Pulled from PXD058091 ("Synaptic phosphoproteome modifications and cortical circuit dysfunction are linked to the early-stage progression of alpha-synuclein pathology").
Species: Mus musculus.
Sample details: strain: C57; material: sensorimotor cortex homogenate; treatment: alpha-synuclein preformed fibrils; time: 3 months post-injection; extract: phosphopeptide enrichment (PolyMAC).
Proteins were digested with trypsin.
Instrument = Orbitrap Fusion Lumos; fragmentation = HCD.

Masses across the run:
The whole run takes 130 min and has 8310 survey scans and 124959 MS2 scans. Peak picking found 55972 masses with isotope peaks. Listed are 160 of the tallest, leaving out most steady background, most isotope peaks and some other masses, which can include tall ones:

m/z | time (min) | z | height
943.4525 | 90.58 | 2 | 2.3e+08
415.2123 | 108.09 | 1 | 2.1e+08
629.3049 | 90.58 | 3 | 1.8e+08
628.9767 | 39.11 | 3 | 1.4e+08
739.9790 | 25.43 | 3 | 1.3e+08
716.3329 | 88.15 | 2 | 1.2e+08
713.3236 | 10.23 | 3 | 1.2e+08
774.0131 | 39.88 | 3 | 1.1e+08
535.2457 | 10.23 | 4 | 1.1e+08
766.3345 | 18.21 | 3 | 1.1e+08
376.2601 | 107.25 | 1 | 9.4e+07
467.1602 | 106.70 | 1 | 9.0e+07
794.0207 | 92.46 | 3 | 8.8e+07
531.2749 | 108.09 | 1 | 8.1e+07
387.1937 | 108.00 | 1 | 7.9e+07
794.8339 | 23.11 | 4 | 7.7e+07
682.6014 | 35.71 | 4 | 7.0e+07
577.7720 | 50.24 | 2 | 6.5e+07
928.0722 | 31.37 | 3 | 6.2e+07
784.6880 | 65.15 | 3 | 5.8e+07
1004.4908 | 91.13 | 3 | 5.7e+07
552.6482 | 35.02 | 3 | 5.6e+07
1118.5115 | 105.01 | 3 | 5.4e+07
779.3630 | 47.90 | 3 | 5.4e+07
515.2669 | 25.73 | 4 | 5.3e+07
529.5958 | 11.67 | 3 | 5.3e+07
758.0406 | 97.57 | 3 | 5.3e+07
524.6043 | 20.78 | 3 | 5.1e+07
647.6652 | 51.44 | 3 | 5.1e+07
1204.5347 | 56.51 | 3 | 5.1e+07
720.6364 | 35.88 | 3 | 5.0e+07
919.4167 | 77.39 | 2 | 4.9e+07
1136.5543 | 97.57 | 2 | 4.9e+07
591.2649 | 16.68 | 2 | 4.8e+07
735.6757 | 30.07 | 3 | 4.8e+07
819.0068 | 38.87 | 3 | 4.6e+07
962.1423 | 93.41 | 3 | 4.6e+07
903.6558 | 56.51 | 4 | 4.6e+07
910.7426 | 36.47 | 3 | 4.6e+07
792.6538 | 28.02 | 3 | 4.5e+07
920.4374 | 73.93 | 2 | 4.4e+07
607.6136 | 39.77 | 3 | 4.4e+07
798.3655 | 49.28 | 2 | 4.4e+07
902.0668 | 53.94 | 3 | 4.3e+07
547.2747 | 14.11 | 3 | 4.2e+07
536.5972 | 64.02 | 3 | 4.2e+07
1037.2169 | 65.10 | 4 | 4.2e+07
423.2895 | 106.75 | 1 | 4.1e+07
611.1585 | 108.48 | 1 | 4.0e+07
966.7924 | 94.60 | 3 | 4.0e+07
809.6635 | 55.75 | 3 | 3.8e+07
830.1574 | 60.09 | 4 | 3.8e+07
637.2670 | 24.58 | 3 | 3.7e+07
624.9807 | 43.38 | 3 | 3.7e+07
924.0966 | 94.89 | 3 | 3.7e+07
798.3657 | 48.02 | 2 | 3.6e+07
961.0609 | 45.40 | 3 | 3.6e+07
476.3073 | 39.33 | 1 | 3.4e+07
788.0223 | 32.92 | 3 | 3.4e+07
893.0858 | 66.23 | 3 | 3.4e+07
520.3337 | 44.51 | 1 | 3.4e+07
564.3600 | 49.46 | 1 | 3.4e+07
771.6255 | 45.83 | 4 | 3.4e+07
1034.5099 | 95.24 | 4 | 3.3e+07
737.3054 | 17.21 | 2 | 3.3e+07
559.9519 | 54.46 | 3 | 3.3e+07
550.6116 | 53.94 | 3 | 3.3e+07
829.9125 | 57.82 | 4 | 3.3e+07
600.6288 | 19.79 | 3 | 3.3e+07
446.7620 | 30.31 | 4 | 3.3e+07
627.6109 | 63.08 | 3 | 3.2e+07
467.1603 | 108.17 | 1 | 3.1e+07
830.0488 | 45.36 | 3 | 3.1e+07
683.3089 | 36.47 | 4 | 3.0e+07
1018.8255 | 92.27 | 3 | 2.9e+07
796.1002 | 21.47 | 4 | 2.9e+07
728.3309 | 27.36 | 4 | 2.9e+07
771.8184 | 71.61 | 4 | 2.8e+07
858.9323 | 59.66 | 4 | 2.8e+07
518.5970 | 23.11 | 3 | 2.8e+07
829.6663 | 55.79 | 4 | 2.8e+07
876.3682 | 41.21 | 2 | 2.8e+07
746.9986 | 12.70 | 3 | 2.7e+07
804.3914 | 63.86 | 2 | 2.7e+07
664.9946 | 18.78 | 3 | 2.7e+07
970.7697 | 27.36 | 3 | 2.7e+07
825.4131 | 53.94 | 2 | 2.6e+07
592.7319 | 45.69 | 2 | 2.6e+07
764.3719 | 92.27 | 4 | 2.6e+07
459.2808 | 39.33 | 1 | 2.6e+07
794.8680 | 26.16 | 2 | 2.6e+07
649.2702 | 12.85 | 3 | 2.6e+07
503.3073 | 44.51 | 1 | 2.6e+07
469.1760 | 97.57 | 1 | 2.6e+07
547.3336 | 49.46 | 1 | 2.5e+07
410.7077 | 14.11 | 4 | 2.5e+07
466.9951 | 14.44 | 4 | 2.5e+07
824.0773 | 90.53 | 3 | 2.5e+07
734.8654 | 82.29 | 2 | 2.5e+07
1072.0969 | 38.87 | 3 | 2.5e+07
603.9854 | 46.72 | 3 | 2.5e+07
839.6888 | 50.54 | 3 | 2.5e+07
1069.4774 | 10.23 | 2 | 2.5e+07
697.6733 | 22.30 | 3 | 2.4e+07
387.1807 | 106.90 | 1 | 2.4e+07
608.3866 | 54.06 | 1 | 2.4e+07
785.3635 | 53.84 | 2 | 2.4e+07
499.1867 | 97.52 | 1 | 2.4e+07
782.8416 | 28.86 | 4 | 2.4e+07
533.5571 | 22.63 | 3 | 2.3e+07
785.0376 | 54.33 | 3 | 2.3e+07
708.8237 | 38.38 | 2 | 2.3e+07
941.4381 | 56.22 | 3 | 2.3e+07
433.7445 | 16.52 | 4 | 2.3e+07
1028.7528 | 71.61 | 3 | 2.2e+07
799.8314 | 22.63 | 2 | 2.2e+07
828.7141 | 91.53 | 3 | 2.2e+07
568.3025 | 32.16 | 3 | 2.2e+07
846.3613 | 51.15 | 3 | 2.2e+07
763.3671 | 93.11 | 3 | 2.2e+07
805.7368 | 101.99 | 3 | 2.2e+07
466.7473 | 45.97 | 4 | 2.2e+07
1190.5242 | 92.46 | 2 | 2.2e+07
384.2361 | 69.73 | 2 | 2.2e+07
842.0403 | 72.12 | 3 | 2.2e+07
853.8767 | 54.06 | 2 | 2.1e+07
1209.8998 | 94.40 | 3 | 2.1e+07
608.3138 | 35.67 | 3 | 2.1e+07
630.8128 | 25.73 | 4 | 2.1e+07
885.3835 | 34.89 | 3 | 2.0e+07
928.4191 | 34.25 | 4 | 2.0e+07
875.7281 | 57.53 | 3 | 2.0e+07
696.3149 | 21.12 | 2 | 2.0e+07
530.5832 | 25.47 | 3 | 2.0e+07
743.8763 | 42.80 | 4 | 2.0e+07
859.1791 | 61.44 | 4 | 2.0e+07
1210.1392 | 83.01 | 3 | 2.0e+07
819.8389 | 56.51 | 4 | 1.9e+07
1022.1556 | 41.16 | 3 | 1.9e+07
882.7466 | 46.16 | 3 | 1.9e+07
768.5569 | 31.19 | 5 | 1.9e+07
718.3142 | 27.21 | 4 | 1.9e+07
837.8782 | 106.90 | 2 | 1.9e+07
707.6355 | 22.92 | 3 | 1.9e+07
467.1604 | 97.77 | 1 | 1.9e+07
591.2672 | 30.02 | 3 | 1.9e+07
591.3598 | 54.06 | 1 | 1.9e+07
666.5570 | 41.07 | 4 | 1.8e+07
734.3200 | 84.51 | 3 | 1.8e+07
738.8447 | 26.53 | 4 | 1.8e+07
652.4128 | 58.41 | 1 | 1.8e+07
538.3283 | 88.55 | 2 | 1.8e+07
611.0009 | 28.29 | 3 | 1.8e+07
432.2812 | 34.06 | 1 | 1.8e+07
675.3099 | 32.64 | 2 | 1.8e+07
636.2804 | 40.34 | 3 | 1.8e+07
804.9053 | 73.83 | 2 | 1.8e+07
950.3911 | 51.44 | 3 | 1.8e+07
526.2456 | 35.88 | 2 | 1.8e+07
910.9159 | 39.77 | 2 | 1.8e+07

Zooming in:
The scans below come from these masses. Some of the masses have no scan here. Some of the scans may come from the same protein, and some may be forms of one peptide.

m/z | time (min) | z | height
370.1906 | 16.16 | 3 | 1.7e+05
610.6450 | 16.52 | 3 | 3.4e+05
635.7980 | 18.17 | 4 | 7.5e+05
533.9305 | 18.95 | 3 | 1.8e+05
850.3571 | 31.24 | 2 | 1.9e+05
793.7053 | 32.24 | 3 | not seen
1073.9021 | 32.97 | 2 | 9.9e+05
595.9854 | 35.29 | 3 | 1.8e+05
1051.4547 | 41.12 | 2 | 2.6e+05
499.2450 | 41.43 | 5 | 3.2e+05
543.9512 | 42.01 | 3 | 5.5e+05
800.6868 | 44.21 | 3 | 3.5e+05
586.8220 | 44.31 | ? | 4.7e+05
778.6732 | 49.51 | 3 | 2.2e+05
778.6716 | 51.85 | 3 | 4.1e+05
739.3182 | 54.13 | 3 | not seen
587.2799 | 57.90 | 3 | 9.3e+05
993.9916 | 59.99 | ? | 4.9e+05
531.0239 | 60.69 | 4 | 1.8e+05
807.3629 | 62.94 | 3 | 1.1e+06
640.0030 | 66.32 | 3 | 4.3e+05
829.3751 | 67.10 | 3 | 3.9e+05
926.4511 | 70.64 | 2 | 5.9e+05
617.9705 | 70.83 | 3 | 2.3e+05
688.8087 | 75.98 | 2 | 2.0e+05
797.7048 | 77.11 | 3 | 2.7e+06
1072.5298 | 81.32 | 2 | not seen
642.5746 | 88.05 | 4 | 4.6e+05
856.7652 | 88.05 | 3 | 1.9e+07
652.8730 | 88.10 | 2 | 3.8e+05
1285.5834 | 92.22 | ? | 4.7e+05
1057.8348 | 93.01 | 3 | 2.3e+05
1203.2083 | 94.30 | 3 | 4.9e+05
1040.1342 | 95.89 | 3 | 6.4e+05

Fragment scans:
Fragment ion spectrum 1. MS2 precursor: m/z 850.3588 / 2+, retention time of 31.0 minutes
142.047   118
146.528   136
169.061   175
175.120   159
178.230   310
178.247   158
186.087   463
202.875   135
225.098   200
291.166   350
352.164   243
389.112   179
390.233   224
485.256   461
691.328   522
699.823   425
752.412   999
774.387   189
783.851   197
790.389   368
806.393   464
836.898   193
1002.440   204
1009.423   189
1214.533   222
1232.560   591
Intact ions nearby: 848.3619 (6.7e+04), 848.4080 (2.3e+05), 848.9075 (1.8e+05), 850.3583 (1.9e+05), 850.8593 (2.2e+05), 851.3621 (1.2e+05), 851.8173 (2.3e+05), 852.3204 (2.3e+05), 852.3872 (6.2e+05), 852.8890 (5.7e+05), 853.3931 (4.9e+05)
Peak assignments: [(291.166, "y3"), (390.233, "y4"), (691.328, "y7"), (790.389, "y8"), (1232.560, "y12"), (186.087, "b2"), (1214.533, "y12-18"), (169.061, "b2-17")]
Best hit: GQTT(ph)PDTEVADDVGSK
Certainty: 0.65
Alternatives: GQT(ph)TPDTEVADDVGSK (prob. 0.25)
Too few site-determining ions to place the modification firmly.

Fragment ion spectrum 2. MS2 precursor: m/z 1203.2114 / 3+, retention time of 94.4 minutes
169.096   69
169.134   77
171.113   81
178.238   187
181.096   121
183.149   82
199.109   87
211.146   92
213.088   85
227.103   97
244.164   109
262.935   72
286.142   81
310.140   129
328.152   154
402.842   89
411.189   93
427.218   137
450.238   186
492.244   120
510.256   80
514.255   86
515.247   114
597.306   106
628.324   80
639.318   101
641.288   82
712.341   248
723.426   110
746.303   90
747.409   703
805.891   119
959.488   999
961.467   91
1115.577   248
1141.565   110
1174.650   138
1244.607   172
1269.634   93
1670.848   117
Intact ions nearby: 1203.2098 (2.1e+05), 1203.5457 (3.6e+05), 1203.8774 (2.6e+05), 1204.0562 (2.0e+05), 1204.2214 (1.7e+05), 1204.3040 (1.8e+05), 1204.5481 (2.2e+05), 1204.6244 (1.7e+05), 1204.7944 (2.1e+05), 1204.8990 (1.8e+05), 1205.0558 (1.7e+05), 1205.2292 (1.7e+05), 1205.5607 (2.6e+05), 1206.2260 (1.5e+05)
Peak assignments: [(450.238, "y4"), (747.409, "y7"), (959.488, "y9"), (1115.577, "y11"), (1670.848, "y16"), (171.113, "int. PT-28"), (181.096, "int. PT-18"), (199.109, "int. PT"), (213.088, "int. PD"), (286.142, "int. VEG"), (310.140, "int. PDP"), (328.152, "int. PTE"), (411.189, "int. PDPT"), (427.218, "int. PTEV"), (510.256, "int. PDPTV")]
Best hit: EMTKWNSNDFIDAFAS(ph)PTEVEGVPDPTVMATK
Certainty: 0.30
Alternatives: EMTKWNS(ph)NDFIDAFASPTEVEGVPDPTVMATK (prob. 0.15); EMT(ph)KWNSNDFIDAFASPTEVEGVPDPTVMATK (prob. 0.10); something else (prob. 0.45)
Too few site-determining ions to place the modification firmly.

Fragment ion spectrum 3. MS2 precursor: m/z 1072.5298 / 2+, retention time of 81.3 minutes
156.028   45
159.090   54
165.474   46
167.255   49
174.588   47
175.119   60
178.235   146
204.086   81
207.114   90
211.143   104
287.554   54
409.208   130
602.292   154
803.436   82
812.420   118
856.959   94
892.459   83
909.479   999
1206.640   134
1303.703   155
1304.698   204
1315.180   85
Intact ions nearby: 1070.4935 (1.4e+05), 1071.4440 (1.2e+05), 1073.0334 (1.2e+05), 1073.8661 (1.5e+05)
Peak assignments: [(175.119, "y1"), (602.292, "y5"), (812.420, "y7"), (909.479, "y8"), (1206.640, "y11"), (1303.703, "y12"), (892.459, "y8-17"), (207.114, "a2"), (211.143, "int. PL"), (1304.698, "y12 M+1")]
Best hit: AYVPLES(ph)PPTVPPLPNESR at M+1
Certainty: 0.70
Alternatives: AY(ph)VPLESPPTVPPLPNESR at M+1 (prob. 0.20)
Too few site-determining ions to place the modification firmly.

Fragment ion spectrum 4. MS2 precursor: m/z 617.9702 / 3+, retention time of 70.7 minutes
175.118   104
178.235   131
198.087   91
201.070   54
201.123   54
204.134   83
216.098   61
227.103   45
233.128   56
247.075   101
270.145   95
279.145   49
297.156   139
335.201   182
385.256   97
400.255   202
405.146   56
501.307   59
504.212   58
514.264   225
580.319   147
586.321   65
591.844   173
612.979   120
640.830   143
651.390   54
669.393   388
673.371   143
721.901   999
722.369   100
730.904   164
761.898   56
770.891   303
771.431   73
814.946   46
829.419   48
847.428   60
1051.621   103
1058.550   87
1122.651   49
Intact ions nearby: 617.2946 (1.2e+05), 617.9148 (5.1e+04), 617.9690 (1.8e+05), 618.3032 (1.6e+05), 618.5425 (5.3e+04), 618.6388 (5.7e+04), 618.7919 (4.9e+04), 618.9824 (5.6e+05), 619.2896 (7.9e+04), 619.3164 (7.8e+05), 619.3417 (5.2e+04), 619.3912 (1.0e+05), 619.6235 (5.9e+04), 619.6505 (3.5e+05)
Peak assignments: [(204.134, "y2"), (400.255, "y4"), (501.307, "y5"), (669.393, "y7"), (335.201, "y7^2"), (247.075, "b2"), (405.146, "b4"), (504.212, "b5"), (1051.621, "y11-98"), (1122.651, "y12-98"), (270.145, "int. PAT")]
Best hit: MDSAVQAS(ph)LSLPATPVGK
Certainty: 0.50
Alternatives: MDSAVQASLS(ph)LPATPVGK (prob. 0.45)
Too few site-determining ions to place the modification firmly.

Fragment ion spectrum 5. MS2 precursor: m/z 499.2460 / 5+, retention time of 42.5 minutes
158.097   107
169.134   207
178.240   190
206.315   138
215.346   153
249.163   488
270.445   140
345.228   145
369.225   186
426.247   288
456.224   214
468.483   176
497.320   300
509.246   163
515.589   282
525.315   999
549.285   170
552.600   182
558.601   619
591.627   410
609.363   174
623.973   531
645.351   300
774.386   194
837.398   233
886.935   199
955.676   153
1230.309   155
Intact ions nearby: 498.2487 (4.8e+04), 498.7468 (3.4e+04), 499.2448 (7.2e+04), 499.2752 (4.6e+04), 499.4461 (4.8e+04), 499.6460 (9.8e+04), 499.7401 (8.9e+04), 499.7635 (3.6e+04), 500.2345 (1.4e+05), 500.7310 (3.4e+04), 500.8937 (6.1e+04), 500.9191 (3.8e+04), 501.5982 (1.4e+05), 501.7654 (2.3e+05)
Peak assignments: [(345.228, "y3"), (645.351, "y5"), (774.386, "y6"), (456.224, "y7^2"), (515.589, "y13^3"), (837.398, "y14^2"), (558.601, "y14^3"), (886.935, "y15^2"), (591.627, "y15^3"), (623.973, "y16^3"), (426.247, "b4-98"), (525.315, "b5-98")]
Best hit: RTVS(ph)VPVEGRPHGEHEYHLGR
Certainty: 0.60
Alternatives: RT(ph)VSVPVEGRPHGEHEYHLGR (prob. 0.30)
Too few site-determining ions to place the modification firmly.

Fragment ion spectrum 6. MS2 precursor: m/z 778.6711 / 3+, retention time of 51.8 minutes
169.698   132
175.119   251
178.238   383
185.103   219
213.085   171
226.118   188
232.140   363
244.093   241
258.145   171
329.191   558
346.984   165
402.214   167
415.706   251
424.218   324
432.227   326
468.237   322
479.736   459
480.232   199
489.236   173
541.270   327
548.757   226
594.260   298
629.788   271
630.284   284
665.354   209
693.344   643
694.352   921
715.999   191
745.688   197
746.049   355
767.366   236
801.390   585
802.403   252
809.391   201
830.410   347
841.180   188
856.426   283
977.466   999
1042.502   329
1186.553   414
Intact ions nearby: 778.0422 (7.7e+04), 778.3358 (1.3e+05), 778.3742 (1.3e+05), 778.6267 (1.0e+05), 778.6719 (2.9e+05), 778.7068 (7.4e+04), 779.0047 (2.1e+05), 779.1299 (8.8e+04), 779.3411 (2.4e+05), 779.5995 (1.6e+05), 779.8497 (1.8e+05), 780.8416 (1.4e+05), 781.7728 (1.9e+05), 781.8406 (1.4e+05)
Peak assignments: [(175.119, "y1"), (329.191, "y3"), (801.390, "y7"), (1042.502, "y10"), (629.788, "y12^2"), (244.093, "b3")]
Best hit: AN(deam)GLPSGPET(ph)ASEPGSPYPDGPR
Certainty: 0.70
Alternatives: something else (prob. 0.30)

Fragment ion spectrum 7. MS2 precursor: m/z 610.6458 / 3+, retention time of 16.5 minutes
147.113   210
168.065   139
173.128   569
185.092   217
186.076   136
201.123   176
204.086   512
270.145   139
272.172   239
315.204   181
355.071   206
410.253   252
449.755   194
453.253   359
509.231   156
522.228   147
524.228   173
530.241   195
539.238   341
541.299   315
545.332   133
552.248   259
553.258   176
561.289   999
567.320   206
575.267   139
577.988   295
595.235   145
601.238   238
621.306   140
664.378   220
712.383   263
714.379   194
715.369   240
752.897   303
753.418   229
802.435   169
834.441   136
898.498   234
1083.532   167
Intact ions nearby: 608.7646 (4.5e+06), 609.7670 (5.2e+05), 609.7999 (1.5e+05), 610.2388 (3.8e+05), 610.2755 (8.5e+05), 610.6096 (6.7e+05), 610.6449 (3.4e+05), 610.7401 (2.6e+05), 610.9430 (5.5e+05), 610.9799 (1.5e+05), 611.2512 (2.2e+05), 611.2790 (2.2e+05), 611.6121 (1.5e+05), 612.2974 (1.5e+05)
Peak assignments: [(147.113, "y1"), (834.441, "y9"), (715.369, "y16^2"), (1083.532, "b11"), (621.306, "b13^2")]
Best hit: (ac)-MARGDAAALPSASAKDAGK
Certainty: 0.55
Alternatives: something else (prob. 0.45)

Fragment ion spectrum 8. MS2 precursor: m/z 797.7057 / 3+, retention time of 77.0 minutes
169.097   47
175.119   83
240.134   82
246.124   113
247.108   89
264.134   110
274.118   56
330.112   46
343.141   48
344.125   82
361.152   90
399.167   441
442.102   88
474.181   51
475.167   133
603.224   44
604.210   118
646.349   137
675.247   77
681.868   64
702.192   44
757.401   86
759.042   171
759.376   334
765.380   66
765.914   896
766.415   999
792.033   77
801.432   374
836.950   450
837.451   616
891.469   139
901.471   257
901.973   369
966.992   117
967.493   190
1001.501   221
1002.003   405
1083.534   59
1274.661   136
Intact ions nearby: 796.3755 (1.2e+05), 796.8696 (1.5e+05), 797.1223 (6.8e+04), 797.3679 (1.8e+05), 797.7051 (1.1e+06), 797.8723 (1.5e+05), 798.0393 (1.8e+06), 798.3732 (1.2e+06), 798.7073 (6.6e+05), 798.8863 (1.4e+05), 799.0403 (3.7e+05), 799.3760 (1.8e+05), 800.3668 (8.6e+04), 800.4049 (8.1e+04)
Peak assignments: [(175.119, "y1"), (891.469, "y8"), (646.349, "y11^2"), (681.868, "y12^2"), (765.914, "y14^2"), (801.432, "y15^2"), (836.950, "y16^2"), (901.471, "y17^2"), (966.992, "y18^2"), (1274.661, "y11-17"), (757.401, "y14-17^2"), (1001.501, "y19-98^2"), (274.118, "b2-18"), (361.152, "b3-98"), (442.102, "b3-17"), (264.134, "a2"), (792.033, "p-17^3"), (169.097, "int. AP"), (240.134, "int. AAP"), (766.415, "y14^2 M+1"), (837.451, "y16^2 M+1"), (901.973, "y17^2 M+1"), (967.493, "y18^2 M+1"), (1002.003, "y19-98^2 M+1")]
Best hit: QYS(ph)MEAAPAAPFRPSQGFLSR
Certainty: 0.98

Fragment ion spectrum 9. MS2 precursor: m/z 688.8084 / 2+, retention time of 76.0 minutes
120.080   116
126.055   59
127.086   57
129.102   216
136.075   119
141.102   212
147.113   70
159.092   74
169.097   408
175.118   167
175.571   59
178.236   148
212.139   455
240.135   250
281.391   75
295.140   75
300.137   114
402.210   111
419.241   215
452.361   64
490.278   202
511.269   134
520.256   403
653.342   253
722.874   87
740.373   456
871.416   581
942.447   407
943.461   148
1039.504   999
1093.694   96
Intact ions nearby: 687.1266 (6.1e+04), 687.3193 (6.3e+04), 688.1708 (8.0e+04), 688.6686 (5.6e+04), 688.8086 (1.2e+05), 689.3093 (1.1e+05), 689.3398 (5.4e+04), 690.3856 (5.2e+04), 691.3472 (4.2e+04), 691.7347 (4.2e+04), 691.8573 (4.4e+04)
Peak assignments: [(175.118, "y1"), (419.241, "y3"), (490.278, "y4"), (653.342, "y5"), (740.373, "y6"), (871.416, "y7"), (942.447, "y8"), (1039.504, "y9"), (520.256, "y9^2"), (402.210, "y3-17"), (240.135, "b3-98"), (141.102, "int. PA-28"), (169.097, "int. PA"), (300.137, "int. PAM"), (120.080, "imm. F"), (136.075, "imm. Y")]
Best hit: GS(ph)IPAMSYAPFR
Certainty: 0.99

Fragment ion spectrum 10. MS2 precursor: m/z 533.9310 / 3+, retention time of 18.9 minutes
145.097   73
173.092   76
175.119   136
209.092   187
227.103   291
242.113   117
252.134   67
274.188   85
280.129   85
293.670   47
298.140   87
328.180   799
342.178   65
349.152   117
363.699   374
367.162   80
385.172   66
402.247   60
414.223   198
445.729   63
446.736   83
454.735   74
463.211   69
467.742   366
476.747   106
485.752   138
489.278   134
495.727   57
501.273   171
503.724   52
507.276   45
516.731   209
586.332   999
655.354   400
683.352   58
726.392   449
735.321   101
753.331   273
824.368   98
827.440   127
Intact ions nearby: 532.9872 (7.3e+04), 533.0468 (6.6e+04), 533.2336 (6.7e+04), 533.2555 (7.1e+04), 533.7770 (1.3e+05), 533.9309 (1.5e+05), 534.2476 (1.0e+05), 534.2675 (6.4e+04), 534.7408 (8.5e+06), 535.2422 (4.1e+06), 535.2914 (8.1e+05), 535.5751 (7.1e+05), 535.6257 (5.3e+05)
Peak assignments: [(655.354, "y6"), (726.392, "y7"), (516.731, "b10^2"), (467.742, "b10-98^2"), (501.273, "p-98^3"), (385.172, "int. ASEP")]
Best hit: SS(ph)PAPTPRASEPILP
Certainty: 0.20
Alternatives: SSPAPT(ph)PRASEPILP (prob. 0.15); SSPAPTPRAS(ph)EPILP (prob. 0.10); S(ph)SPAPTPRASEPILP (prob. 0.05); something else (prob. 0.50)
Too few site-determining ions to place the modification firmly.

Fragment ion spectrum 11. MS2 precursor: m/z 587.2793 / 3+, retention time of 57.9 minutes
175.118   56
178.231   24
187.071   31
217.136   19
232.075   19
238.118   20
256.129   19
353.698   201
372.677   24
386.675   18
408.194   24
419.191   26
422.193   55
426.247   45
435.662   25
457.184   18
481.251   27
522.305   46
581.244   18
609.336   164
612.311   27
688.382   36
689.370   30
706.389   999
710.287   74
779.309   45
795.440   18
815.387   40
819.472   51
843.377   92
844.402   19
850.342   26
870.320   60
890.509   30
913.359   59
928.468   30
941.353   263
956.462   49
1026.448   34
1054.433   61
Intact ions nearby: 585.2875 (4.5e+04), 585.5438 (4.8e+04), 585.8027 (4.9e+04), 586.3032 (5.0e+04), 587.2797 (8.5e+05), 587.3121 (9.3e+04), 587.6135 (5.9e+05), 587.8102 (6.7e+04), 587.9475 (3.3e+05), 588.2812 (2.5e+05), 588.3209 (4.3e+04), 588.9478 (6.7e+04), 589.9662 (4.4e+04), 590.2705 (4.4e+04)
Peak assignments: [(175.118, "y1"), (522.305, "y4"), (609.336, "y5"), (706.389, "y6"), (353.698, "y6^2"), (819.472, "y7"), (890.509, "y8"), (581.244, "b5"), (710.287, "b6"), (870.320, "b7"), (435.662, "b7^2"), (941.353, "b8"), (1054.433, "b9"), (688.382, "y6-18"), (426.247, "b4-98"), (612.311, "b6-98"), (386.675, "b7-98^2"), (843.377, "b8-98"), (422.193, "b8-98^2"), (956.462, "b9-98"), (913.359, "a8"), (1026.448, "a9"), (187.071, "int. GE"), (232.075, "int. C(cam)A"), (238.118, "int. PSA-18"), (256.129, "int. PSA"), (419.191, "int. PSAY")]
Best hit: SRS(ph)IGEC(cam)ALPSAYIR
Certainty: 0.65
Alternatives: S(ph)RSIGEC(cam)ALPSAYIR (prob. 0.30)
Too few site-determining ions to place the modification firmly.

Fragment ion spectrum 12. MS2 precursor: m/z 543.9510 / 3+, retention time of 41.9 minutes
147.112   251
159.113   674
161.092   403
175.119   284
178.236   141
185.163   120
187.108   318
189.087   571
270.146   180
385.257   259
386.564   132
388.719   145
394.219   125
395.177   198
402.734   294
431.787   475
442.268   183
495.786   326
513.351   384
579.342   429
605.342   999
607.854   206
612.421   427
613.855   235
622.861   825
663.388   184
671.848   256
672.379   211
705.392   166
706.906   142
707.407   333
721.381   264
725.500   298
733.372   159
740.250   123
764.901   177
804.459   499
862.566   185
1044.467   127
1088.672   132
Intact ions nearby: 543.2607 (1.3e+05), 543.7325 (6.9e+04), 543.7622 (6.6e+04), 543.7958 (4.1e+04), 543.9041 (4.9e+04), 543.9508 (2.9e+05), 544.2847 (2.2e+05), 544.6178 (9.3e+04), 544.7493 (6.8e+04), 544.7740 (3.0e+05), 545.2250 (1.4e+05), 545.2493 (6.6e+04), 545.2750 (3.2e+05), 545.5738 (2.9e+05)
Peak assignments: [(175.119, "y1"), (385.257, "y3"), (513.351, "y4"), (612.421, "y5"), (725.500, "y6"), (862.566, "y7"), (431.787, "y7^2"), (1088.672, "y9"), (671.848, "y11^2"), (721.381, "y12^2"), (764.901, "y13^2"), (189.087, "b2"), (579.342, "y10-98^2"), (622.861, "y11-98^2"), (270.146, "b3-18"), (161.092, "a2"), (159.113, "int. SV-28"), (187.108, "int. SV")]
Best hit: TSVSS(ph)PEHLVKPLR
Certainty: 0.98

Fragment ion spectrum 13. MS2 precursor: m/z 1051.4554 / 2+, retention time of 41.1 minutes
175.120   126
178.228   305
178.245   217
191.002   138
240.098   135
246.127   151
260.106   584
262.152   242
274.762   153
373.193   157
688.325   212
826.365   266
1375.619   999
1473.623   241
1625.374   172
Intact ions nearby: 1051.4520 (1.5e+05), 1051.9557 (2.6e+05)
Peak assignments: [(175.120, "y1"), (262.152, "y2"), (826.365, "y8"), (1473.623, "y14"), (260.106, "b2"), (373.193, "b3"), (1375.619, "y14-98"), (688.325, "y14-98^2")]
Best hit: VC(cam)LQQPSAS(ph)PQGGSSFESR
Certainty: 0.65
Alternatives: VC(cam)LQQPS(ph)ASPQGGSSFESR (prob. 0.20); something else (prob. 0.15)
Too few site-determining ions to place the modification firmly.

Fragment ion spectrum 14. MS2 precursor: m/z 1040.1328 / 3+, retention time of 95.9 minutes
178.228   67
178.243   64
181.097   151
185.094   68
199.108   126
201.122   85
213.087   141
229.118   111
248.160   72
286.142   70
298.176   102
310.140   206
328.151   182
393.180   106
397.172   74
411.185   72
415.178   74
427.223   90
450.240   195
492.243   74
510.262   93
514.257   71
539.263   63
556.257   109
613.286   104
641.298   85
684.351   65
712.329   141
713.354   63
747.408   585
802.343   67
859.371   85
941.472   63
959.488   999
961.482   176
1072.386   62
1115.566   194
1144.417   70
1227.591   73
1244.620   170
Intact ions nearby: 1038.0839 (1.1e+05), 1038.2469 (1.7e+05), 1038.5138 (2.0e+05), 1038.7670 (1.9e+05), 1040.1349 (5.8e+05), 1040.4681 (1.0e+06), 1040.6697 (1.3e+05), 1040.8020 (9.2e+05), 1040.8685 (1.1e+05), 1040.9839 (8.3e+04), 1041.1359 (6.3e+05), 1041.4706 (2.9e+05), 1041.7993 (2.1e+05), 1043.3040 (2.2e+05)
Peak assignments: [(248.160, "y2"), (450.240, "y4"), (747.408, "y7"), (959.488, "y9"), (1115.566, "y11"), (1244.620, "y12"), (1072.386, "b8"), (941.472, "y9-18"), (1227.591, "y12-17"), (859.371, "b7-98"), (181.097, "int. PT-18"), (185.094, "int. SP"), (199.108, "int. PT"), (201.122, "int. TV"), (213.087, "int. PD"), (229.118, "int. ID"), (286.142, "int. SPT"), (298.176, "int. PTV"), (310.140, "int. PDP"), (328.151, "int. PTE"), (411.185, "int. PDPT"), (613.286, "int. PTEVEG"), (641.298, "int. PDPTVM")]
Best hit: WNS(ph)NDFIDAFASPTEVEGVPDPTVMATK
Certainty: 0.50
Alternatives: WNSNDFIDAFAS(ph)PTEVEGVPDPTVMATK (prob. 0.35); something else (prob. 0.15)
Too few site-determining ions to place the modification firmly.

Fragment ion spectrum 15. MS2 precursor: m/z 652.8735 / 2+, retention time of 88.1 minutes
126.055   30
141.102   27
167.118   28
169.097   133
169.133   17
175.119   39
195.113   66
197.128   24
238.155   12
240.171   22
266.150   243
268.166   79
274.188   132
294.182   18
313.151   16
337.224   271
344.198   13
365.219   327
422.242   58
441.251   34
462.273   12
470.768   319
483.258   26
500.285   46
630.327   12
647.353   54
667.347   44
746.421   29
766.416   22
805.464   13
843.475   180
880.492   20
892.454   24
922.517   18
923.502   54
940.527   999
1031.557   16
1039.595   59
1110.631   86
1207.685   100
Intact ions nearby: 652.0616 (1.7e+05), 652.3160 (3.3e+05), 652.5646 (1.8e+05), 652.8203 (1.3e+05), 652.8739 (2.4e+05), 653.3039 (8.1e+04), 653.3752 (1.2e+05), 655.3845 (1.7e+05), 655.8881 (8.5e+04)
Peak assignments: [(175.119, "y1"), (274.188, "y2"), (500.285, "y4"), (647.353, "y5"), (746.421, "y6"), (843.475, "y7"), (422.242, "y7^2"), (940.527, "y8"), (470.768, "y8^2"), (1039.595, "y9"), (1110.631, "y10"), (1207.685, "y11"), (195.113, "b2"), (266.150, "b3"), (365.219, "b4"), (462.273, "b5"), (805.464, "b8"), (1031.557, "b10"), (483.258, "y4-17"), (630.327, "y5-17"), (922.517, "y8-18"), (923.502, "y8-17"), (167.118, "a2"), (238.155, "a3"), (337.224, "a4"), (141.102, "int. PA-28"), (169.097, "int. PA"), (169.133, "int. VP-28"), (197.128, "int. VP"), (268.166, "int. PAV"), (294.182, "int. VPP"), (344.198, "int. PVF"), (441.251, "int. PPVF"), (667.347, "int. PPVFPE")]
Best hit: PPAVPPVFPEVR
Certainty: 0.99

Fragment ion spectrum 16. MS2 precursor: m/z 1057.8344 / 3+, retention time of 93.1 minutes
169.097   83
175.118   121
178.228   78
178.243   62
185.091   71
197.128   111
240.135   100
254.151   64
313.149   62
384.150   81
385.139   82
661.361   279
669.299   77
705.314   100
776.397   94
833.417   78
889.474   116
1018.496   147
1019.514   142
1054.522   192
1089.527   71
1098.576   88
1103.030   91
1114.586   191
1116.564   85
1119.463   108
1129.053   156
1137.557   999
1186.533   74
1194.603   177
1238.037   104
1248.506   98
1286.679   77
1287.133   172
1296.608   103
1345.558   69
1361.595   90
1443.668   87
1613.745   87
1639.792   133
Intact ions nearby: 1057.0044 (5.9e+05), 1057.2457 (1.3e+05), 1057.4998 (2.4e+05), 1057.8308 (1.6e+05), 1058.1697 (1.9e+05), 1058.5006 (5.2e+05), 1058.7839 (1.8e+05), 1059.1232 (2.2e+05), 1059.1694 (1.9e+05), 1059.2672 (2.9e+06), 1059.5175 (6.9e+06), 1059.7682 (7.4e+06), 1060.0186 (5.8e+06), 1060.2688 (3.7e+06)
Peak assignments: [(175.118, "y1"), (661.361, "y7"), (776.397, "y8"), (889.474, "y9"), (1296.608, "y12"), (1443.668, "y13"), (1639.792, "y15"), (1054.522, "y19^2"), (1186.533, "y21^2"), (1248.506, "b11"), (1137.557, "y21-98^2"), (1287.133, "y23-98^2"), (384.150, "b4-18"), (385.139, "b4-17"), (669.299, "b6-18"), (1361.595, "b24-18^2"), (185.091, "int. PS"), (197.128, "int. PV")]
Best hit: QDGTVWIPS(ph)PSRQPVFYDELDAASGSLR
Certainty: 0.90

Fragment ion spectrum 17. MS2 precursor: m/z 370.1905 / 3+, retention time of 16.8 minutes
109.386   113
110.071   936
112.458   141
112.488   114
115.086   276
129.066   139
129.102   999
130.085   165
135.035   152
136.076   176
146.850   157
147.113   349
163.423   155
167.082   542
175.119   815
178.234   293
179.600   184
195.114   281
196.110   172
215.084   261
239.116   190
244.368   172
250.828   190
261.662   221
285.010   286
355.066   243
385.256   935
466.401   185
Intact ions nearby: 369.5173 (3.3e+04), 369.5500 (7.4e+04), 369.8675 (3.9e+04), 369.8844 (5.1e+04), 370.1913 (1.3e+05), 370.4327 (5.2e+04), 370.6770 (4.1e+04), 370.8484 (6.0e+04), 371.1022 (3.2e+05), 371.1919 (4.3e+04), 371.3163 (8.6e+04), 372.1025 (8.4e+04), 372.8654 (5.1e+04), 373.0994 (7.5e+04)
Peak assignments: -
Best hit: unknown

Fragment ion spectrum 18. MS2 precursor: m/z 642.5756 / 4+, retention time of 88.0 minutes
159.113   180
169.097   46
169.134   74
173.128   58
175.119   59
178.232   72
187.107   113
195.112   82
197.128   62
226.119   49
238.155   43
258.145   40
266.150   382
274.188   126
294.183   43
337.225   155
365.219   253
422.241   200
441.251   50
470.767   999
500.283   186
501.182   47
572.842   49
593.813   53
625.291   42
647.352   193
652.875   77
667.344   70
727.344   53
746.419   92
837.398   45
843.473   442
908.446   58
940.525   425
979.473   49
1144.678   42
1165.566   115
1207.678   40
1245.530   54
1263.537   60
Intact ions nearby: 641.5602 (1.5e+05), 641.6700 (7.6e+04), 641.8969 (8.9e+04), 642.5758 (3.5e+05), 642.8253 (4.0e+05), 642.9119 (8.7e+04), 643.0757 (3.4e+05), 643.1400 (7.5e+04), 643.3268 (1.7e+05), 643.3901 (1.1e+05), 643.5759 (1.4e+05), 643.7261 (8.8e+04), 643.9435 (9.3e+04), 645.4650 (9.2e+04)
Compared with scan 15, the neutral mass is about 1262.54 Da heavier. Recurring here: that scan's y4, y5, y6, y7, y7^2, y8, y8^2 and y11.
Peak assignments: [(175.119, "y1"), (274.188, "y2"), (500.283, "y4"), (647.352, "y5"), (746.419, "y6"), (843.473, "y7"), (422.241, "y7^2"), (940.525, "y8"), (470.767, "y8^2"), (1207.678, "y11"), (652.875, "y12^2"), (187.107, "b2"), (258.145, "b3"), (1263.537, "b13"), (169.097, "b2-18"), (727.344, "b8-98"), (1165.566, "b13-98"), (1245.530, "b13-18"), (159.113, "a2"), (169.134, "int. VP-28"), (195.112, "int. PP"), (197.128, "int. VP"), (226.119, "int. PQ"), (266.150, "int. APP"), (294.183, "int. VPP"), (365.219, "int. PPAV"), (441.251, "int. PPVF"), (667.344, "int. PPVFPE")]
Best hit: SVATGPMT(ph)PQAAAPPAVPPVFPEVR
Certainty: 0.75
Alternatives: SVAT(ph)GPMTPQAAAPPAVPPVFPEVR (prob. 0.20)
Too few site-determining ions to place the modification firmly.

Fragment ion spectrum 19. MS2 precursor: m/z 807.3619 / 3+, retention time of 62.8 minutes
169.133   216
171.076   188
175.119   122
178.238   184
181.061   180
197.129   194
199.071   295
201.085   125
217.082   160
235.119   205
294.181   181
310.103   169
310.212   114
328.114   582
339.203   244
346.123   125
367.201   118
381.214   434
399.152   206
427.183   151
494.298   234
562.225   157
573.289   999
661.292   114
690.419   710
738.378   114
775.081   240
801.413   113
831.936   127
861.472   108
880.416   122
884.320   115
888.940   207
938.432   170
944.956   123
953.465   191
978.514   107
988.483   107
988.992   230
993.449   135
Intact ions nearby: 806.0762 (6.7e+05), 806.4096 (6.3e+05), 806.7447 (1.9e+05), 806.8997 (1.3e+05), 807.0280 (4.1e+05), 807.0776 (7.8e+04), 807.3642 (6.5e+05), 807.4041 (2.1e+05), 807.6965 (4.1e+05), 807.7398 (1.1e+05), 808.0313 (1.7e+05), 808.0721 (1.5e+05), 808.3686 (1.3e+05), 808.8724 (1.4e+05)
Peak assignments: [(294.181, "y2"), (381.214, "y3"), (494.298, "y4"), (690.419, "y6"), (880.416, "y16^2"), (217.082, "b2"), (346.123, "b3"), (738.378, "y14-98^2"), (888.940, "y17-98^2"), (993.449, "y18-17^2"), (988.483, "y19-98^2"), (199.071, "b2-18"), (328.114, "b3-18"), (399.152, "b4-18"), (169.133, "int. VP-28"), (197.129, "int. VP"), (201.085, "int. EA"), (310.212, "int. PVI"), (988.992, "y19-98^2 M+1")]
Best hit: ESEAQDSVSRGSDDS(ph)VPVISFK at M+1
Certainty: 0.40
Alternatives: ESEAQDSVSRGS(ph)DDSVPVISFK at M+1 (prob. 0.25); ESEAQDSVS(ph)RGSDDSVPVISFK at M+1 (prob. 0.20)
Too few site-determining ions to place the modification firmly.

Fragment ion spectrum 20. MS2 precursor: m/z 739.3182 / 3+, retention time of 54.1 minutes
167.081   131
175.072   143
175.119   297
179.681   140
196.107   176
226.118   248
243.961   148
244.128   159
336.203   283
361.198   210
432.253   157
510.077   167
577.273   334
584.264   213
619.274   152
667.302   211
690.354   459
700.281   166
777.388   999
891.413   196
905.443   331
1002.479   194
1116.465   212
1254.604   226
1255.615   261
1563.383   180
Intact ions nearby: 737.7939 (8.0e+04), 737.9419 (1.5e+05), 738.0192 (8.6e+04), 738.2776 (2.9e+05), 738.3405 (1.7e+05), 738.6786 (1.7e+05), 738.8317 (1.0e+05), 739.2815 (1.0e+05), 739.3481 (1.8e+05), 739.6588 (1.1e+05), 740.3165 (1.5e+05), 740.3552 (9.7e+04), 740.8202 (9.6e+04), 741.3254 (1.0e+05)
Peak assignments: [(175.119, "y1"), (361.198, "y2"), (577.273, "y4"), (690.354, "y5"), (777.388, "y6"), (905.443, "y7"), (175.072, "b2"), (1116.465, "b12-98"), (226.118, "int. PQ")]
Best hit: SSYSSQHGGGVS(ph)PQSLSEWR
Certainty: 0.65
Alternatives: SSYSS(ph)QHGGGVSPQSLSEWR (prob. 0.10); SSYS(ph)SQHGGGVSPQSLSEWR (prob. 0.10); something else (prob. 0.15)
Too few site-determining ions to place the modification firmly.

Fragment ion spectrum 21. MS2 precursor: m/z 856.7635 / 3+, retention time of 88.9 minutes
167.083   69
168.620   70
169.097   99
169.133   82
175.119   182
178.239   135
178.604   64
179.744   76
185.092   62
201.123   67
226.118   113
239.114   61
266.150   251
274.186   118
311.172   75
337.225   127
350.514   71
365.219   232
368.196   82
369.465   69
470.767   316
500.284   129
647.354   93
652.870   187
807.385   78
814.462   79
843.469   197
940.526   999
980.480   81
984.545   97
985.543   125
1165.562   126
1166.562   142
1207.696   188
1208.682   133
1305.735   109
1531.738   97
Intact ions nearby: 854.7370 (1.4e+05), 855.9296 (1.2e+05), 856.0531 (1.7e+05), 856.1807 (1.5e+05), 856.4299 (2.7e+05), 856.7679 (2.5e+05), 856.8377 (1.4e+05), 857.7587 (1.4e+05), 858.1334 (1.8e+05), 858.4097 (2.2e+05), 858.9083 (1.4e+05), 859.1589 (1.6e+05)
Peak assignments: [(175.119, "y1"), (274.186, "y2"), (500.284, "y4"), (647.354, "y5"), (843.469, "y7"), (940.526, "y8"), (470.767, "y8^2"), (1207.696, "y11"), (652.870, "y12^2"), (814.462, "y16-18^2"), (169.097, "b2-98"), (1165.562, "b13-98"), (226.118, "int. PQ"), (266.150, "int. APP"), (311.172, "int. AAAP"), (365.219, "int. PPAV"), (368.196, "int. PQAA"), (1166.562, "b13-98 M+1")]
Best hit: S(ph)VATGPMTPQAAAPPAVPPVFPEVR at M+1
Certainty: 0.55
Alternatives: SVATGPMT(ph)PQAAAPPAVPPVFPEVR at M+1 (prob. 0.25); SVAT(ph)GPMTPQAAAPPAVPPVFPEVR at M+1 (prob. 0.05)
Too few site-determining ions to place the modification firmly.

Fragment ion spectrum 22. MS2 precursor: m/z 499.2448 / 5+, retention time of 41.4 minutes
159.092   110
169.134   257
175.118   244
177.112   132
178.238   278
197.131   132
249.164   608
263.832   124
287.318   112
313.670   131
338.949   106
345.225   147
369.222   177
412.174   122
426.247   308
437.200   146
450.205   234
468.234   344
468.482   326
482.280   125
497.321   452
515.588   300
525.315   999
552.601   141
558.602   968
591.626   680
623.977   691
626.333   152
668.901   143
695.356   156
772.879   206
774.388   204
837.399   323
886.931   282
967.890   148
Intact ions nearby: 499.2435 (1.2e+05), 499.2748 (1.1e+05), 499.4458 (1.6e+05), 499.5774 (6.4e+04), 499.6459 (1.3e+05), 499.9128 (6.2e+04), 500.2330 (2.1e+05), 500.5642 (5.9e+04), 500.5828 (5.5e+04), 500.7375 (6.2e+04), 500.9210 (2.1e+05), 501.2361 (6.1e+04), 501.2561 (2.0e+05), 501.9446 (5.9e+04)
Peak assignments: [(175.118, "y1"), (345.225, "y3"), (482.280, "y4"), (774.388, "y6"), (772.879, "y13^2"), (515.588, "y13^3"), (837.399, "y14^2"), (558.602, "y14^3"), (886.931, "y15^2"), (591.626, "y15^3"), (623.977, "y16^3"), (426.247, "b4-98"), (525.315, "b5-98"), (169.134, "int. VP-28"), (197.131, "int. VP")]
Best hit: RTVS(ph)VPVEGRPHGEHEYHLGR
Certainty: 0.55
Alternatives: RT(ph)VSVPVEGRPHGEHEYHLGR (prob. 0.30)
Too few site-determining ions to place the modification firmly.

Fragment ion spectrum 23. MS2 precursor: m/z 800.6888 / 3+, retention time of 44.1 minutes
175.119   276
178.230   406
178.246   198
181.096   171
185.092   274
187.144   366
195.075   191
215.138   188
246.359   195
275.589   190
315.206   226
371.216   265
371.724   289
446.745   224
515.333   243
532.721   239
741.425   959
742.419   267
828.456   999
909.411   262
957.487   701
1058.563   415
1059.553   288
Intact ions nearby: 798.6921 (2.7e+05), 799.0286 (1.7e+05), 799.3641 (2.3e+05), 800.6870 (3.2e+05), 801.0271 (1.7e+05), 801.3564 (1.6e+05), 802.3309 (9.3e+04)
Peak assignments: [(175.119, "y1"), (515.333, "y4"), (741.425, "y6"), (371.216, "y6^2"), (828.456, "y7"), (215.138, "b2"), (187.144, "a2"), (185.092, "int. SP")]
Best hit: TLKES(ph)DSAEGDETESPEQLVR
Certainty: 0.45
Alternatives: TLKESDS(ph)AEGDETESPEQLVR (prob. 0.40); something else (prob. 0.15)
Too few site-determining ions to place the modification firmly.

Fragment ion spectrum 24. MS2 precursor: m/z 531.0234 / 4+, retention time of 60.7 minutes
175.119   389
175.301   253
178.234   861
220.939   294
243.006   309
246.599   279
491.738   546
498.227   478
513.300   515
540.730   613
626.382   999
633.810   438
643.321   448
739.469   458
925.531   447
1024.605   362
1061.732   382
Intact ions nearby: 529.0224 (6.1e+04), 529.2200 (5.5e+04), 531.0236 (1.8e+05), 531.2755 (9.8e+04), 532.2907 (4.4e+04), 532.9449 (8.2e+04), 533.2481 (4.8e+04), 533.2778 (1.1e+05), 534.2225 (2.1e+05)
Peak assignments: [(175.119, "y1"), (513.300, "b5"), (626.382, "b6"), (739.469, "b7"), (925.531, "b9"), (1024.605, "b10"), (540.730, "y9-17^2")]
Best hit: KGVDLLLEGVQGESS(ph)PTRR
Certainty: 0.60
Alternatives: KGVDLLLEGVQGES(ph)SPTRR (prob. 0.20); KGVDLLLEGVQGESSPT(ph)RR (prob. 0.05)
Too few site-determining ions to place the modification firmly.

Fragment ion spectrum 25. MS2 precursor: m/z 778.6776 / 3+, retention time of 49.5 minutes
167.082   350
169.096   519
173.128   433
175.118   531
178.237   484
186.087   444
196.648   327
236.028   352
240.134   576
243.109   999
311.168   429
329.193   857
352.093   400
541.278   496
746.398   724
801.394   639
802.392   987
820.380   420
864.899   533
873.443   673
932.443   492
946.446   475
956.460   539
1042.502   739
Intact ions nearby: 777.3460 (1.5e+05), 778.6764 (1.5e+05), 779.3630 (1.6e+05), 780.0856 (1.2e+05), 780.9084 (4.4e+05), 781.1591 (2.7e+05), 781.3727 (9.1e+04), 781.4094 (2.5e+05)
Peak assignments: [(175.118, "y1"), (329.193, "y3"), (541.278, "y5"), (801.394, "y7"), (1042.502, "y10"), (186.087, "b2"), (243.109, "b3"), (802.392, "y7 M+1")]
Best hit: ANGLPSGPETAS(ph)EPGSPYPDGPR at M+1
Certainty: 0.45
Alternatives: ANGLPS(ph)GPETASEPGSPYPDGPR at M+1 (prob. 0.30); ANGLPSGPET(ph)ASEPGSPYPDGPR at M+1 (prob. 0.15)
Too few site-determining ions to place the modification firmly.

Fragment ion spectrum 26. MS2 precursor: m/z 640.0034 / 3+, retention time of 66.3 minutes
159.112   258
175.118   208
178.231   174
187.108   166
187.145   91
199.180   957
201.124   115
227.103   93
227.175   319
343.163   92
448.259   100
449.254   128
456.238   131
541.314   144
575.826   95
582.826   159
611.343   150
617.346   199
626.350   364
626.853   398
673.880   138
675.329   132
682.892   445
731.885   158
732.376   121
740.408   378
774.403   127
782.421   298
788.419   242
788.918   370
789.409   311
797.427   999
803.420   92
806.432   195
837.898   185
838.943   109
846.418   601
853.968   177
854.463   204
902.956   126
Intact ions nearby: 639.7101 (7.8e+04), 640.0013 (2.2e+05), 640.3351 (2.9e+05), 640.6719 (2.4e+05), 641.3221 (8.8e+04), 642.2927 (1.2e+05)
Peak assignments: [(175.118, "y1"), (449.254, "y7^2"), (541.314, "y9^2"), (675.329, "y11^2"), (731.885, "y12^2"), (846.418, "y14^2"), (902.956, "y15^2"), (227.175, "b2"), (456.238, "b4"), (582.826, "y10-98^2"), (626.350, "y11-98^2"), (682.892, "y12-98^2"), (740.408, "y13-98^2"), (797.427, "y14-98^2"), (837.898, "y14-17^2"), (853.968, "y15-98^2"), (199.180, "a2"), (201.124, "int. IS"), (343.163, "int. LND"), (626.853, "y11-98^2 M+1"), (854.463, "y15-98^2 M+1")]
Best hit: LLNDIST(ph)ALRNPNIQR
Certainty: 0.75
Alternatives: LLNDIS(ph)TALRNPNIQR (prob. 0.25)
Too few site-determining ions to place the modification firmly.

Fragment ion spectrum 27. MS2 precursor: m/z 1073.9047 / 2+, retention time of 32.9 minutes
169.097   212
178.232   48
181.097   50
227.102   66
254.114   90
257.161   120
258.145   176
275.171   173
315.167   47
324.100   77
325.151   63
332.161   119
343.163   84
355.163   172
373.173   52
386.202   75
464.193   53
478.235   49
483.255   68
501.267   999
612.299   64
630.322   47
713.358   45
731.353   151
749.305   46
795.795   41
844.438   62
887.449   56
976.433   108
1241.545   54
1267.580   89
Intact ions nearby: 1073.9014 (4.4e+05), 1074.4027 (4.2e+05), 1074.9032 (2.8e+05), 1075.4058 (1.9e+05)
Peak assignments: [(275.171, "y2"), (501.267, "y4"), (630.322, "y5"), (731.353, "y6"), (844.438, "y7"), (257.161, "y2-18"), (258.145, "y2-17"), (386.202, "y3-18"), (483.255, "y4-18"), (612.299, "y5-18"), (713.358, "y6-18"), (254.114, "b3-98"), (325.151, "b4-98"), (749.305, "b7-98"), (324.100, "a3"), (169.097, "int. PA"), (227.102, "int. EP"), (332.161, "int. PAY"), (355.163, "int. PEQ")]
Best hit: SS(ph)PAYC(cam)TSS(ph)SDITEPEQK
Certainty: 0.10
Alternatives: SSPAYC(cam)TS(ph)S(ph)SDITEPEQK (prob. 0.10); SS(ph)PAYC(cam)TS(ph)SSDITEPEQK (prob. 0.10); SS(ph)PAYC(cam)TSSS(ph)DITEPEQK (prob. 0.10); something else (prob. 0.60)
Too few site-determining ions to place the modification firmly.

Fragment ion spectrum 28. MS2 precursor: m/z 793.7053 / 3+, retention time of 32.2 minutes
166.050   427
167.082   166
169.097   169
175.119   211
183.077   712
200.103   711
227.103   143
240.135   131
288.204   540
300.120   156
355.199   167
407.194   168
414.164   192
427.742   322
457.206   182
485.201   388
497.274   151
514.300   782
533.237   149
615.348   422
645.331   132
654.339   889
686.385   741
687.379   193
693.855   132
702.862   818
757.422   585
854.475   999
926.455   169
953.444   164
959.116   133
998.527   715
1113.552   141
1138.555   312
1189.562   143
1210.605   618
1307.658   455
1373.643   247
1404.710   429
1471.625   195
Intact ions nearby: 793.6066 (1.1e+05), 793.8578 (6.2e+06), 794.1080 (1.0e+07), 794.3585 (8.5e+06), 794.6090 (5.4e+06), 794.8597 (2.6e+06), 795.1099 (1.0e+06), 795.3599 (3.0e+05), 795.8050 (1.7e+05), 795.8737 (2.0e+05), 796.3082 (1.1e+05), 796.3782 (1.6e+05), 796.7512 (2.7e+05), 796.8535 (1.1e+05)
Peak assignments: [(175.119, "y1"), (288.204, "y2"), (1189.562, "y11-98")]
Best hit: SGMLLTGFITAAAS(ph)ETPVPS(ph)LR
Certainty: 0.25
Alternatives: SGMLLTGFITAAAS(ph)ET(ph)PVPSLR (prob. 0.15); SGMLLTGFITAAASET(ph)PVPS(ph)LR (prob. 0.15); something else (prob. 0.45)
Too few site-determining ions to place the modification firmly.

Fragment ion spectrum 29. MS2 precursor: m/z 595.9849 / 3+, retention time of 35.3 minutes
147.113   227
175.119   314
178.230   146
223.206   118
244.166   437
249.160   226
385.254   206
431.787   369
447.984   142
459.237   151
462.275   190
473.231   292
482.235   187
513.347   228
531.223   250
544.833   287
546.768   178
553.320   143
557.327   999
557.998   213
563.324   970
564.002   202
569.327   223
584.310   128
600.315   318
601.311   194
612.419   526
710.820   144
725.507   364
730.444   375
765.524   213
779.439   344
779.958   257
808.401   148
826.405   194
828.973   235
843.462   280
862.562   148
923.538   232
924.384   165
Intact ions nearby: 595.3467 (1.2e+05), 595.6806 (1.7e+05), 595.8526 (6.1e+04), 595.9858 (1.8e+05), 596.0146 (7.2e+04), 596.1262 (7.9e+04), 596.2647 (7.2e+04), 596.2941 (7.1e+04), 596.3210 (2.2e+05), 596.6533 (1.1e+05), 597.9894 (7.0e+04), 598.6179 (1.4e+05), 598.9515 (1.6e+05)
Peak assignments: [(175.119, "y1"), (385.254, "y3"), (513.347, "y4"), (612.419, "y5"), (725.507, "y6"), (862.562, "y7"), (431.787, "y7^2"), (544.833, "y9^2"), (924.384, "b8"), (531.223, "b9^2"), (600.315, "b6-98"), (826.405, "b8-98"), (482.235, "b9-98^2"), (563.324, "p-98^3")]
Best hit: RTSVSS(ph)PEHLVKPLR
Certainty: 0.45
Alternatives: RTSVS(ph)SPEHLVKPLR (prob. 0.25); RTS(ph)VSSPEHLVKPLR (prob. 0.15); RT(ph)SVSSPEHLVKPLR (prob. 0.10)
Too few site-determining ions to place the modification firmly.

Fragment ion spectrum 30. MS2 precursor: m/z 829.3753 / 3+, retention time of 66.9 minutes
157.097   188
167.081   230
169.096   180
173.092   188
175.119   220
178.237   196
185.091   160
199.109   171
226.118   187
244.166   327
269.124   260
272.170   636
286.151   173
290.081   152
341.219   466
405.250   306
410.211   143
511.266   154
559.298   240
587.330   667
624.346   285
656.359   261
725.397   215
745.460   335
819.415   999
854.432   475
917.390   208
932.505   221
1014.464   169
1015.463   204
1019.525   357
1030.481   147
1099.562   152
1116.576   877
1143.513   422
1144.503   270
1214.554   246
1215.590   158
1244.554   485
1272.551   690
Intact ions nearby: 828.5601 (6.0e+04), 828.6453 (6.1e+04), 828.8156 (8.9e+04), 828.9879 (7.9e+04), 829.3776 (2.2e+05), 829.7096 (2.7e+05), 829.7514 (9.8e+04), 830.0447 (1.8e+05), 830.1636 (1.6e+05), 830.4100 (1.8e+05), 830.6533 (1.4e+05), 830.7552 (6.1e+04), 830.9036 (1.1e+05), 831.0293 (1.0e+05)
Peak assignments: [(175.119, "y1"), (272.170, "y2"), (587.330, "y5"), (917.390, "y7"), (1030.481, "y8"), (1214.554, "y10"), (286.151, "b2"), (511.266, "b4"), (624.346, "b5"), (725.397, "b6"), (854.432, "b7"), (1014.464, "b8"), (1143.513, "b9"), (1272.551, "b10"), (656.359, "y6-98"), (819.415, "y7-98"), (410.211, "y7-98^2"), (932.505, "y8-98"), (1019.525, "y9-98"), (1116.576, "y10-98"), (269.124, "b2-17"), (1244.554, "a10"), (157.097, "int. PS-28"), (167.081, "int. PS-18"), (169.096, "int. PA"), (185.091, "int. PS"), (226.118, "int. PQ"), (290.081, "int. EC(cam)"), (1015.463, "b8 M+1")]
Best hit: ERPQLTEC(cam)EEPSIYS(ph)PAFPR
Certainty: 0.99

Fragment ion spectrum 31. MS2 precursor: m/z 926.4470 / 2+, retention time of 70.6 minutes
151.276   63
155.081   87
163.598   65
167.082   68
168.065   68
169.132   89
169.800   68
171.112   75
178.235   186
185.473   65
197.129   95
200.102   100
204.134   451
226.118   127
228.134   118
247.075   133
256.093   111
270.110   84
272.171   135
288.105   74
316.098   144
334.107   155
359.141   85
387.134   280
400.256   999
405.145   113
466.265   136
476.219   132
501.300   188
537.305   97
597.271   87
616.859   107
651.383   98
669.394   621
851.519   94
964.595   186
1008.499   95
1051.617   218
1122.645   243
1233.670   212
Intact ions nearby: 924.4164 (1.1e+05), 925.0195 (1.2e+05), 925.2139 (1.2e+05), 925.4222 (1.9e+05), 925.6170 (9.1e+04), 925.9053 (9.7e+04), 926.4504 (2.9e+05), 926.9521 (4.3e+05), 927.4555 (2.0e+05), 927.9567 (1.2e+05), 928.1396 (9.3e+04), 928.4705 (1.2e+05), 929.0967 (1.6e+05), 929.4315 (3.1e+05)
Peak assignments: [(204.134, "y2"), (400.256, "y4"), (501.300, "y5"), (669.394, "y7"), (247.075, "b2"), (334.107, "b3"), (405.145, "b4"), (651.383, "y7-18"), (1051.617, "y11-98"), (1122.645, "y12-98"), (316.098, "b3-18"), (387.134, "b4-18"), (169.132, "int. PV-28"), (171.112, "int. AV"), (197.129, "int. PV"), (200.102, "int. QA"), (228.134, "int. VQ"), (466.265, "int. PATPV")]
Best hit: MDSAVQASLS(ph)LPATPVGK
Certainty: 0.75
Alternatives: MDSAVQAS(ph)LSLPATPVGK (prob. 0.15)
Too few site-determining ions to place the modification firmly.

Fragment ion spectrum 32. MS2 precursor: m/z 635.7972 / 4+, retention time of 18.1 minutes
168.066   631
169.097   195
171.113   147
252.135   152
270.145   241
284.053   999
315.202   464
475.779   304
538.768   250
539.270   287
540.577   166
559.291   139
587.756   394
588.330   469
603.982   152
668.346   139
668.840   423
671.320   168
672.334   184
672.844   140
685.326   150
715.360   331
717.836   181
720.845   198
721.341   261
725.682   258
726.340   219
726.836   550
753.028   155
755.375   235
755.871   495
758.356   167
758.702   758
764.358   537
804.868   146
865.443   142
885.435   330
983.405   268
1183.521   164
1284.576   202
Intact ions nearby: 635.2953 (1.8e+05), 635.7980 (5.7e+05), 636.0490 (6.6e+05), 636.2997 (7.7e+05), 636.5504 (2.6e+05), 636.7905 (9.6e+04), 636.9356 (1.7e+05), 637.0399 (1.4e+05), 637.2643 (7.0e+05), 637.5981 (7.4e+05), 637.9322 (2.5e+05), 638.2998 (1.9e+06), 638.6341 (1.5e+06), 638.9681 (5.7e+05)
Peak assignments: -
Best hit: unidentified

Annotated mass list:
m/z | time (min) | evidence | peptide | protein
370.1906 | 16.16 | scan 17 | unassigned | -
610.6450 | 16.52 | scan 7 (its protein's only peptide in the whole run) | (ac)-MARGDAAALPSASAKDAGK (uncertain) | Uncharacterized protein (Q8CAT9), if the peptide is right (rests on one peptide)
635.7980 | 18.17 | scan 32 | unassigned | -
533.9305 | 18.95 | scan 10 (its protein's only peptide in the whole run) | SS(ph)PAPTPRASEPILP (only a guess) | Uncharacterized protein (Q3USU0), if the peptide is right (rests on one peptide)
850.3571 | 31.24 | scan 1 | GQTT(ph)PDTEVADDVGSK (site uncertain) | Drp2
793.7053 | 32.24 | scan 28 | SGMLLTGFITAAAS(ph)ETPVPS(ph)LR (only a guess) | Drp2, if the peptide is right
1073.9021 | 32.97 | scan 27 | SS(ph)PAYC(cam)TSS(ph)SDITEPEQK (only a guess) | Syngap1, if the peptide is right
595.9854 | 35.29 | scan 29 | RTSVSS(ph)PEHLVKPLR (site uncertain) | Dennd1a
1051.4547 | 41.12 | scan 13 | VC(cam)LQQPSAS(ph)PQGGSSFESR (site uncertain) | Rps6kc1
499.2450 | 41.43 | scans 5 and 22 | RTVS(ph)VPVEGRPHGEHEYHLGR (site uncertain) | Syngap1
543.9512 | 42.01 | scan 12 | TSVSS(ph)PEHLVKPLR | Dennd1a
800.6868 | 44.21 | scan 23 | TLKES(ph)DSAEGDETESPEQLVR (site uncertain) | Dennd1a
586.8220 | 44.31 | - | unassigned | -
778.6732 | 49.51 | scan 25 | ANGLPSGPETAS(ph)EPGSPYPDGPR at M+1 (site uncertain) | Plekha6
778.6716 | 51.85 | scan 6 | AN(deam)GLPSGPET(ph)ASEPGSPYPDGPR (uncertain) | Plekha6, if the peptide is right
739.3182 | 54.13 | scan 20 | SSYSSQHGGGVS(ph)PQSLSEWR (site uncertain) | Pitpnm1
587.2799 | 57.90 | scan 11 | SRS(ph)IGEC(cam)ALPSAYIR (site uncertain) | Ralgapa1
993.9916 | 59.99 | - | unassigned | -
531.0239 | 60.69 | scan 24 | KGVDLLLEGVQGESS(ph)PTRR (site uncertain) | Rps6kc1
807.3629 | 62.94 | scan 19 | ESEAQDSVSRGSDDS(ph)VPVISFK at M+1 (site uncertain) | Rps6kc1
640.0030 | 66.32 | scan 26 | LLNDIST(ph)ALRNPNIQR (site uncertain) | Syngap1
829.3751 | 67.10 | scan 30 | ERPQLTEC(cam)EEPSIYS(ph)PAFPR | Pitpnm1
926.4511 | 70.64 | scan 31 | MDSAVQASLS(ph)LPATPVGK (site uncertain) | Ndel1
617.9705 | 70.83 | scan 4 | MDSAVQAS(ph)LSLPATPVGK (site uncertain) | Ndel1
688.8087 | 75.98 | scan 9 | GS(ph)IPAMSYAPFR | Syngap1
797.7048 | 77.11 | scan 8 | QYS(ph)MEAAPAAPFRPSQGFLSR | Syngap1
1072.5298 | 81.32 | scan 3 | AYVPLES(ph)PPTVPPLPNESR at M+1 (site uncertain) | Plekha6
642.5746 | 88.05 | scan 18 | SVATGPMT(ph)PQAAAPPAVPPVFPEVR (site uncertain) | Gprin1
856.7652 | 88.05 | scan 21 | S(ph)VATGPMTPQAAAPPAVPPVFPEVR at M+1 (site uncertain) | Gprin1
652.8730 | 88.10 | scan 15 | PPAVPPVFPEVR | Gprin1
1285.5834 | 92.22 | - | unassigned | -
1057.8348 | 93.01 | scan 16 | QDGTVWIPS(ph)PSRQPVFYDELDAASGSLR | Plekha6
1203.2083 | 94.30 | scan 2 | EMTKWNSNDFIDAFAS(ph)PTEVEGVPDPTVMATK (only a guess) | Pitpnm1, if the peptide is right
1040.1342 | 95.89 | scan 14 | WNS(ph)NDFIDAFASPTEVEGVPDPTVMATK (site uncertain) | Pitpnm1

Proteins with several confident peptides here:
- Scans 3, 16 and 25: 3 peptides of Pleckstrin homology domain-containing family A member 6 (Plekha6, Q7TQG1). These scans cover residues 236-258, 418-445 and 810-828 of its 1173 residues. Scan 6 may belong here too.
- Scans 5, 8, 9, 22 and 26: 4 peptides of Ras/Rap GTPase-activating protein SynGAP (Syngap1, F6SEU4). These scans cover residues 11-22, 84-104, 115-135 and 717-732 of its 1340 residues. Scan 27 may belong here too.
- Scans 12, 23 and 29: 3 peptides of DENN domain containing 1A (Dennd1a, A2ALU3). These scans cover residues 81-95 and 138-158 of its 277 residues.
- Scans 13, 19 and 24: 3 peptides of Ribosomal protein S6 kinase delta-1 (Rps6kc1, Q8BLK9). These scans cover residues 267-285, 440-458 and 647-668 of its 1056 residues.
- Scans 14, 20 and 30: 3 peptides of Membrane-associated phosphatidylinositol transfer protein 1 (Pitpnm1, O35954). These scans cover residues 315-334, 371-398 and 881-900 of its 1243 residues. Scan 2 may belong here too.
- Scans 15, 18 and 21: 2 peptides of G protein-regulated inducer of neurite outgrowth 1 (Gprin1, Q3UNH4). These scans cover residues 788-812 of its 932 residues.